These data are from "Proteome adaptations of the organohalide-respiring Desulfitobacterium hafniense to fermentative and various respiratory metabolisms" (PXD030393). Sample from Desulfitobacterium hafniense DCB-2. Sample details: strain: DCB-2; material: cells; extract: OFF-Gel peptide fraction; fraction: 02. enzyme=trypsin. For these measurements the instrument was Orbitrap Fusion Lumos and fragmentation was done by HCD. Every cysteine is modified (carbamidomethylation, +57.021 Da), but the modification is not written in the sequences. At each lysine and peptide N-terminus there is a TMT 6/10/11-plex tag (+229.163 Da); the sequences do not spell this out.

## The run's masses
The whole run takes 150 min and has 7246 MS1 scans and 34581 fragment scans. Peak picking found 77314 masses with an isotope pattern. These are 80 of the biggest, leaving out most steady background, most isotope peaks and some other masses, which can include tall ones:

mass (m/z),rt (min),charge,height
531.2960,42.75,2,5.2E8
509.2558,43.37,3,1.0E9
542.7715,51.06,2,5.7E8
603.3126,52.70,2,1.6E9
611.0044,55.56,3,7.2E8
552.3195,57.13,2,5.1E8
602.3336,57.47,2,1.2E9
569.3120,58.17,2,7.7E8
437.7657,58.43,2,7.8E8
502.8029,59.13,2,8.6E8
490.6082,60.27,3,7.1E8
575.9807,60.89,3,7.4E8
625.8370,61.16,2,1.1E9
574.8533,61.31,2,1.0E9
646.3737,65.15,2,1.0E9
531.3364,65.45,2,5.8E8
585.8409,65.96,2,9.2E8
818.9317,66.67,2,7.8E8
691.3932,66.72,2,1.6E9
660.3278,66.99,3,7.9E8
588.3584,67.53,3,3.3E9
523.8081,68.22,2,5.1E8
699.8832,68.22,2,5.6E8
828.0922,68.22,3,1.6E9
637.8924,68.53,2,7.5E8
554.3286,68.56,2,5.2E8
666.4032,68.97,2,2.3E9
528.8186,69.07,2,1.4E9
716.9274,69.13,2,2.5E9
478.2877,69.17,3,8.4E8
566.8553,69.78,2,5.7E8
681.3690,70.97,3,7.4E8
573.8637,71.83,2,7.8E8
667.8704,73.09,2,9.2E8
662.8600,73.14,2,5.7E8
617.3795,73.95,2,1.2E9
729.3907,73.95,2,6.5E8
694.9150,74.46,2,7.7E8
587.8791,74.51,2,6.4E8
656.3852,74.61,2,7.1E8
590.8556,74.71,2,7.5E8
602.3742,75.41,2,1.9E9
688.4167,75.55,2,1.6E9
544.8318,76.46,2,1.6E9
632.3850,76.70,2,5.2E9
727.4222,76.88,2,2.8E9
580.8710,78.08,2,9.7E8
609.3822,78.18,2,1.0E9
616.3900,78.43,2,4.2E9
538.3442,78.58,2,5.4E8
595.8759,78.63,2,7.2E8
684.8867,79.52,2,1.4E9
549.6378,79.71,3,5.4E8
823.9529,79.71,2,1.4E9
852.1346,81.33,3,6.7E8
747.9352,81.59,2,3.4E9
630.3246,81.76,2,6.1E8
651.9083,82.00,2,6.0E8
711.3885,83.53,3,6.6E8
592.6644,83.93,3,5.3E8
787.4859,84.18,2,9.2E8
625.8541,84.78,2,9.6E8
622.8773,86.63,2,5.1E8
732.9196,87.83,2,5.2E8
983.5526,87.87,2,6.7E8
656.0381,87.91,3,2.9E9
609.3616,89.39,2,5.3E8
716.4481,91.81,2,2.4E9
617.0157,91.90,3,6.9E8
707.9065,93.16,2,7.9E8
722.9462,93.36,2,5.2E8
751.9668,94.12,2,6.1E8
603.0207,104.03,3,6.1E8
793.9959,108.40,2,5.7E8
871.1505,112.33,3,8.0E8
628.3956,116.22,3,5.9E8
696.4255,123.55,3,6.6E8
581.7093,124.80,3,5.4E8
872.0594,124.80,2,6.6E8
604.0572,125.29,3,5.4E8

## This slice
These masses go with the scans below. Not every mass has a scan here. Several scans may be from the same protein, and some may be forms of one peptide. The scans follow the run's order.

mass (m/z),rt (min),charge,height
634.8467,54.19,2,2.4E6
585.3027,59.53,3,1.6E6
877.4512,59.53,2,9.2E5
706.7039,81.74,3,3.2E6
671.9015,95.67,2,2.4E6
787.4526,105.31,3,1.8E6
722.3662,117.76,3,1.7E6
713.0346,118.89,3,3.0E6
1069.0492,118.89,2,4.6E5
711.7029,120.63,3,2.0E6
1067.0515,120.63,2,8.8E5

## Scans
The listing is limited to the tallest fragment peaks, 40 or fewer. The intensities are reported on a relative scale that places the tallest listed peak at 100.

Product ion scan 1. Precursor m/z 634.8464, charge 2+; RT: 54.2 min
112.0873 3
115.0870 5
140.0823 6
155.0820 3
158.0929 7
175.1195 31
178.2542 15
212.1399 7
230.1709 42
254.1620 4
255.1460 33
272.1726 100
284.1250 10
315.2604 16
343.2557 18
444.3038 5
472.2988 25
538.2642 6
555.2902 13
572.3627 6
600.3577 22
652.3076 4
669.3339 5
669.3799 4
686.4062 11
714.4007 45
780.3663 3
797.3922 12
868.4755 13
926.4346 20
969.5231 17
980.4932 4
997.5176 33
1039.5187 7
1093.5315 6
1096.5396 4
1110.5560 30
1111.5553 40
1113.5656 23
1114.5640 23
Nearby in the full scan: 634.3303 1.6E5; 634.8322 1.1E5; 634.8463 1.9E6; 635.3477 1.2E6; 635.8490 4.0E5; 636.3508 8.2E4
Peptide: IEQNPGEPR
Est. probability: 99%
Assignments: 112.09 immonium R-NH3; 155.08 internal PG; 158.09 y(1)-NH3; 175.12 y(1); 230.17 cleaved tag; 254.16 y(2)-H2O; 255.15 y(2)-NH3; 272.17 y(2); 284.13 internal PGE; 315.26 a(1); 343.26 b(1); 444.30 a(2); 472.30 b(2); 538.26 y(5)-NH3; 555.29 y(5); 572.36 a(3); 600.36 b(3); 652.31 y(6)-NH3; 669.33 y(6); 686.41 a(4); 714.40 b(4); 780.37 y(7)-NH3; 797.39 y(7); 868.48 b(6); 926.43 y(8); 969.52 a(7); 980.49 b(7)-NH3; 997.52 b(7)

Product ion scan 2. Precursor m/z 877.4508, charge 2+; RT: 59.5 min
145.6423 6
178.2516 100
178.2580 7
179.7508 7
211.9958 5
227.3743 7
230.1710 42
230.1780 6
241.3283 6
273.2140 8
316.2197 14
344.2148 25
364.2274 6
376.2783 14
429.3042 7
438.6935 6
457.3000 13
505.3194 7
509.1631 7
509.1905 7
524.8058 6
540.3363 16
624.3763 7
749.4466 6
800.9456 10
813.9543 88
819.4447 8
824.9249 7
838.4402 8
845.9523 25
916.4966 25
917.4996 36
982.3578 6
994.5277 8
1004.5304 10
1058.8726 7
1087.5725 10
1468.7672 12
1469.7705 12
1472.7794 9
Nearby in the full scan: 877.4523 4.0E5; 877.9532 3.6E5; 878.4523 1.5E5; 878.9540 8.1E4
Peptide: NLM(ox)M(ox)SPGEQEK
Est. probability: 99%
Assignments: 230.17 cleaved tag; 316.22 a(1); 344.21 b(1); 376.28 y(1); 429.30 a(2); 457.30 b(2); 505.32 y(2); 540.34 b(3)-CH4SO; 819.44 y(5); 916.50 y(6)

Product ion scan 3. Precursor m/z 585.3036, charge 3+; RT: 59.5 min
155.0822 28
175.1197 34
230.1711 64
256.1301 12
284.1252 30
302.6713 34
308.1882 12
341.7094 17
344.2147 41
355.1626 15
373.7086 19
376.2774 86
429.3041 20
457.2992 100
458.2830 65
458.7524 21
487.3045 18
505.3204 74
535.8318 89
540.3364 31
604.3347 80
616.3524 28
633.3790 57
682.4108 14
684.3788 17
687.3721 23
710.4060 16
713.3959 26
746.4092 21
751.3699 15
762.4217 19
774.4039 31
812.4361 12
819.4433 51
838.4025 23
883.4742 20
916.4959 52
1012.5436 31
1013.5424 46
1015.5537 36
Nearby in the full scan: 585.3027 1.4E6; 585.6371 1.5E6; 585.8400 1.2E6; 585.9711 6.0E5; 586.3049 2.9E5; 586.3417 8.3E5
The same neutral mass as scan 2, at another charge and at about the same time. The peaks in common include scan 2's b(1), b(2), y(1), y(2), y(5) and y(6).
Peptide: NLM(ox)M(ox)SPGEQEK
Est. probability: 99%
Assignments: 155.08 internal PG; 230.17 cleaved tag; 284.13 internal PGE; 308.19 y(3)-H2O^2; 344.21 b(1); 376.28 y(1); 429.30 a(2); 457.30 b(2); 458.75 y(6)^2; 487.30 y(2)-H2O; 505.32 y(2); 540.34 b(3)-CH4SO; 604.33 b(3); 616.35 y(3)-NH3; 633.38 y(3); 687.37 b(4)-CH4SO; 751.37 b(4); 762.42 y(4); 774.40 b(5)-CH4SO; 819.44 y(5); 838.40 b(5); 916.50 y(6)

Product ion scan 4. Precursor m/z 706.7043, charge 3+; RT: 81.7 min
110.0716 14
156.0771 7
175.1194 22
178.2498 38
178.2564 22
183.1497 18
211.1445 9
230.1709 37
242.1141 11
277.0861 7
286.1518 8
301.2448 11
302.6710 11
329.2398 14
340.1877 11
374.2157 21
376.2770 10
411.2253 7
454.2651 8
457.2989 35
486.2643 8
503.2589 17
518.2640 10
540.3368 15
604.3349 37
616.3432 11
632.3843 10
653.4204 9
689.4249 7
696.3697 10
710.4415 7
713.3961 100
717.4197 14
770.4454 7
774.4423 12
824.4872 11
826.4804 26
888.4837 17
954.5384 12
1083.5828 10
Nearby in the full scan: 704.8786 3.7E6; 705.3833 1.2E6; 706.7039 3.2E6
Peptide: VQM(ox)IGNM(ox)EQLPLEAQR
Est. probability: 99%
Assignments: 175.12 y(1); 183.15 internal LP-CO; 211.14 internal LP; 230.17 cleaved tag; 277.09 internal M(ox)E; 286.15 y(2)-NH3; 301.24 a(1); 329.24 b(1); 340.19 internal PLE; 374.22 y(3); 411.23 internal PLEA; 457.30 b(2); 503.26 y(4); 540.34 b(3)-CH4SO; 604.33 b(3); 616.34 y(5); 653.42 b(4)-CH4SO; 689.42 a(4); 696.37 y(6)-NH3; 710.44 b(5)-CH4SO; 713.40 y(6); 717.42 b(4); 774.44 b(5); 824.49 b(6)-CH4SO; 826.48 y(7); 888.48 b(6); 954.54 y(8); 1083.58 y(9)

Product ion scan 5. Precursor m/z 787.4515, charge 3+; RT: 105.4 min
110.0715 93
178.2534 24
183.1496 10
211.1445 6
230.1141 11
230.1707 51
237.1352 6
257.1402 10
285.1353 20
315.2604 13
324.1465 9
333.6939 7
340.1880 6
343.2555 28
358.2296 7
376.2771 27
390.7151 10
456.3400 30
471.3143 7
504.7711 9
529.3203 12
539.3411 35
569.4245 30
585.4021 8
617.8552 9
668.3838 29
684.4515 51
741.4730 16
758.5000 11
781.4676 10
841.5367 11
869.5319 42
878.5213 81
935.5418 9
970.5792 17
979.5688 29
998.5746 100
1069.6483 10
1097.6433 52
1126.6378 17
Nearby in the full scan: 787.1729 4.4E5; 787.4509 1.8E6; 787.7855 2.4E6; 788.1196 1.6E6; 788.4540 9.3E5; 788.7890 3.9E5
Peptide: ILLDGQEVHFTPIEYK
Est. probability: 99%
Assignments: 110.07 immonium H; 183.15 internal PI-CO; 211.14 internal PI; 230.17 cleaved tag; 237.14 internal VH; 257.14 internal HF-CO; 285.14 internal HF; 315.26 a(1); 340.19 internal PIE; 343.26 b(1); 376.28 y(1); 456.34 b(2); 539.34 y(2); 569.42 b(3); 617.86 b(9)^2; 668.38 y(3); 684.45 b(4); 741.47 b(5); 781.47 y(4); 841.54 a(6); 869.53 b(6); 878.52 y(5); 970.58 a(7); 979.57 y(6); 998.57 b(7); 1069.65 a(8); 1097.64 b(8); 1126.64 y(7)

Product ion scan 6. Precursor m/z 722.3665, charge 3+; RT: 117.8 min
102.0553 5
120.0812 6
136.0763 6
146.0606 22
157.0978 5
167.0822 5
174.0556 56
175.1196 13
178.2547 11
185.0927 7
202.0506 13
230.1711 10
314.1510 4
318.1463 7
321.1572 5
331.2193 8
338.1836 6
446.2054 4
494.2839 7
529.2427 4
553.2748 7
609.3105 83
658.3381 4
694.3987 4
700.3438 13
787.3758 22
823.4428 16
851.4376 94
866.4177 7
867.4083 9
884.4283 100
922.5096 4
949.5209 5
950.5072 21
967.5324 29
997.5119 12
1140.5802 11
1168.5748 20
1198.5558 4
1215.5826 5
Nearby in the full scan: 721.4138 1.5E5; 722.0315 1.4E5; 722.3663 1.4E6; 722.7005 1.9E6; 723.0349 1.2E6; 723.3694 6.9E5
Peptide: TYDLEVW(diox)LPSFNTYR
Est. probability: 90%
Assignments: 102.06 immonium E; 120.08 immonium F; 136.08 immonium Y; 157.10 internal PS-CO; 167.08 internal PS-H2O; 175.12 y(1); 185.09 internal PS; 230.17 cleaved tag; 318.15 internal VW(diox); 321.16 y(2)-NH3; 331.22 b(1); 338.18 y(2); 446.21 internal PSFN; 494.28 b(2); 553.27 y(4); 609.31 b(3); 700.34 y(5); 787.38 y(6); 823.44 a(5); 851.44 b(5); 866.42 y(7)-H2O; 867.41 y(7)-NH3; 884.43 y(7); 922.51 a(6); 950.51 b(6); 997.51 y(8); 1140.58 a(7); 1168.57 b(7); 1198.56 y(9)-NH3; 1215.58 y(9)

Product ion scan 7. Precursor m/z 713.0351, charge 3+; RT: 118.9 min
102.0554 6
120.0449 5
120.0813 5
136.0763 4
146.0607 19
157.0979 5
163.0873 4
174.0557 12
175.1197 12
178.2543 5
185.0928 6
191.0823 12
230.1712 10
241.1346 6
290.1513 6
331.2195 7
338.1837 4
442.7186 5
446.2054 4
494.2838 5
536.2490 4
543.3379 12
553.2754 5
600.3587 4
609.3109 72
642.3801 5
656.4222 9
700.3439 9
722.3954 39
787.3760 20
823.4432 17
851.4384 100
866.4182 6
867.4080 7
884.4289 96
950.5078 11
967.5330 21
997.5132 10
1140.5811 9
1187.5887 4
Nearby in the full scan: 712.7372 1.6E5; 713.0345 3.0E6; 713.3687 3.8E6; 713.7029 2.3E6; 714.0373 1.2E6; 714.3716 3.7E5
Against scan 6, the neutral mass is about 27.99 Da lighter. The peaks in common include that scan's b(6), y(1), y(2), y(4), y(5), y(6), y(7) and y(8). Moved by the same mass: that scan's b(7) to 1140.58, y(9) to 1187.59.
Peptide: TYDLEVW(kyn)LPSFNTYR
Est. probability: 90%
Assignments: 102.06 immonium E; 120.08 immonium F; 136.08 immonium Y; 157.10 internal PS-CO; 175.12 y(1); 185.09 internal PS; 230.17 cleaved tag; 290.15 internal VW(kyn); 331.22 b(1); 338.18 y(2); 442.72 y(7)^2; 446.21 internal PSFN; 494.28 b(2); 536.25 y(4)-NH3; 553.28 y(4); 609.31 b(3); 700.34 y(5); 722.40 b(4); 787.38 y(6); 823.44 a(5); 851.44 b(5); 866.42 y(7)-H2O; 867.41 y(7)-NH3; 884.43 y(7); 950.51 b(6); 997.51 y(8); 1140.58 b(7); 1187.59 y(9)

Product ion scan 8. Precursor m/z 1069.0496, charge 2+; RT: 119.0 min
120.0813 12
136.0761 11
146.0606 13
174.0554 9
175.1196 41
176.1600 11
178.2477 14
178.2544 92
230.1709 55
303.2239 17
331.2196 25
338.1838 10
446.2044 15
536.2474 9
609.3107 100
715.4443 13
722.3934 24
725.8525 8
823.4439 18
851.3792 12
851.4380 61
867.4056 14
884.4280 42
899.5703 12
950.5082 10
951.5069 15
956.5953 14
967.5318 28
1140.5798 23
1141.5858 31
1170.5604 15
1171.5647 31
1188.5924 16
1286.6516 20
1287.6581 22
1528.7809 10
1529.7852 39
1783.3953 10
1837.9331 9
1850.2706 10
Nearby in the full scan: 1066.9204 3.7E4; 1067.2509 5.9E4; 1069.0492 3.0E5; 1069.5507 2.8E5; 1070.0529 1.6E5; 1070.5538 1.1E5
Same neutral mass as scan 7, at another charge and at about the same time. Recurring here: scan 7's b(3), b(4), b(5), b(6), b(7), y(1), y(2) and y(7).
Peptide: TYDLEVW(kyn)LPSFNTYR
Est. probability: 90%
Assignments: 120.08 immonium F; 136.08 immonium Y; 175.12 y(1); 230.17 cleaved tag; 303.22 a(1); 331.22 b(1); 338.18 y(2); 446.20 internal PSFN; 536.25 y(4)-NH3; 609.31 b(3); 722.39 b(4); 823.44 a(5); 851.44 b(5); 867.41 y(7)-NH3; 884.43 y(7); 950.51 b(6); 1140.58 b(7); 1141.59 b(7) iso1; 1170.56 y(9)-NH3; 1286.65 y(10); 1287.66 y(10) iso1; 1528.78 y(12)

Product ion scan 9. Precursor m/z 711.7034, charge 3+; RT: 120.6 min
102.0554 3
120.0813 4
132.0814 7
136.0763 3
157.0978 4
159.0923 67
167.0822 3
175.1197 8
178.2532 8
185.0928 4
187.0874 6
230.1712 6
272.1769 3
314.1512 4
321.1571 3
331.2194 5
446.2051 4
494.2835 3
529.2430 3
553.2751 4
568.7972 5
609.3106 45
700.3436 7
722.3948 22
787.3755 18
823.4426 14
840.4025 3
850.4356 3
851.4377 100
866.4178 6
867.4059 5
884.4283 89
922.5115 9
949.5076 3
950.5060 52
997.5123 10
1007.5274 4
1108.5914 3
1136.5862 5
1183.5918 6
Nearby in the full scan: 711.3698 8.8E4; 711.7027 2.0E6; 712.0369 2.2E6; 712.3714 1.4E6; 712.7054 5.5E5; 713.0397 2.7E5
Against scan 7, the neutral mass is about 4.00 Da lighter. The peaks in common include scan 7's b(5), b(6), y(1), y(4), y(5), y(6), y(7) and y(8). Shifted by that mass: that scan's b(7) to 1136.59, y(9) to 1183.59.
Peptide: TYDLEVWLPSFNTYR
Est. probability: 99%
Assignments: 102.06 immonium E; 120.08 immonium F; 136.08 immonium Y; 157.10 internal PS-CO; 159.09 immonium W; 167.08 internal PS-H2O; 175.12 y(1); 185.09 internal PS; 230.17 cleaved tag; 321.16 y(2)-NH3; 331.22 b(1); 446.21 internal PSFN; 494.28 b(2); 553.28 y(4); 609.31 b(3); 700.34 y(5); 722.39 b(4); 787.38 y(6); 823.44 a(5); 851.44 b(5); 866.42 y(7)-H2O; 867.41 y(7)-NH3; 884.43 y(7); 922.51 a(6); 950.51 b(6); 997.51 y(8); 1108.59 a(7); 1136.59 b(7); 1183.59 y(9)

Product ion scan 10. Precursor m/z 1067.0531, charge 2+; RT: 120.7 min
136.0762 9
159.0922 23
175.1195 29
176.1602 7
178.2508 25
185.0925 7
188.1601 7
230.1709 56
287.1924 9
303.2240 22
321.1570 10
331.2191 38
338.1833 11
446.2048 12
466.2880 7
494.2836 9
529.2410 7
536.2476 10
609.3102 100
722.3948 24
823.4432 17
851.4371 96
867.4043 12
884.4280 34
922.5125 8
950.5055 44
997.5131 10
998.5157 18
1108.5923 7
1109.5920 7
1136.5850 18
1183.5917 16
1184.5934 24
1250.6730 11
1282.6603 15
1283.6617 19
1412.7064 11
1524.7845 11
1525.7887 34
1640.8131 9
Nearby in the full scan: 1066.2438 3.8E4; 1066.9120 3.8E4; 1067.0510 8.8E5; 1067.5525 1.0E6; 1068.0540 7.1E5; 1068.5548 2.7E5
Same neutral mass as scan 9, at another charge and at about the same time. Shared peaks include scan 9's b(4), b(5), b(6), b(7), y(1), y(7), y(8) and y(9).
Peptide: TYDLEVWLPSFNTYR
Est. probability: 99%
Assignments: 136.08 immonium Y; 159.09 immonium W; 175.12 y(1); 185.09 internal PS; 230.17 cleaved tag; 303.22 a(1); 321.16 y(2)-NH3; 331.22 b(1); 338.18 y(2); 446.20 internal PSFN; 466.29 a(2); 494.28 b(2); 536.25 y(4)-NH3; 609.31 b(3); 722.39 b(4); 823.44 a(5); 851.44 b(5); 867.40 y(7)-NH3; 884.43 y(7); 922.51 a(6); 950.51 b(6); 997.51 y(8); 1108.59 a(7); 1109.59 a(7) iso1; 1136.59 b(7); 1183.59 y(9); 1282.66 y(10); 1283.66 y(10) iso1; 1524.78 y(12)

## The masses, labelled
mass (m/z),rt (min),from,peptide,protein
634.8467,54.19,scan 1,IEQNPGEPR,Stage 0 sporulation protein A homolog (B8FXM6)
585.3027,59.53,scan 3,NLM(ox)M(ox)SPGEQEK,Stage 0 sporulation protein A homolog (B8FXM6)
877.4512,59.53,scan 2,NLM(ox)M(ox)SPGEQEK,Stage 0 sporulation protein A homolog (B8FXM6)
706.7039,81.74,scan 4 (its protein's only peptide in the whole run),VQM(ox)IGNM(ox)EQLPLEAQR,Isoprenyl transferase (B8FRG1) (rests on one peptide)
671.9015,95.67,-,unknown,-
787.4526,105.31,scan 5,ILLDGQEVHFTPIEYK,Stage 0 sporulation protein A homolog (B8FXM6)
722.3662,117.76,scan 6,TYDLEVW(diox)LPSFNTYR,serS
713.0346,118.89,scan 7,TYDLEVW(kyn)LPSFNTYR,serS
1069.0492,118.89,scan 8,TYDLEVW(kyn)LPSFNTYR,serS
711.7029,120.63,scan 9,TYDLEVWLPSFNTYR,serS
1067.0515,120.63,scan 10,TYDLEVWLPSFNTYR,serS

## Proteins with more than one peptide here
- Scans 1, 2, 3 and 5: 3 peptides of Stage 0 sporulation protein A homolog (Dhaf_4626, B8FXM6). These scans cover residues 125-135, 150-165 and 209-217 of its 232 residues.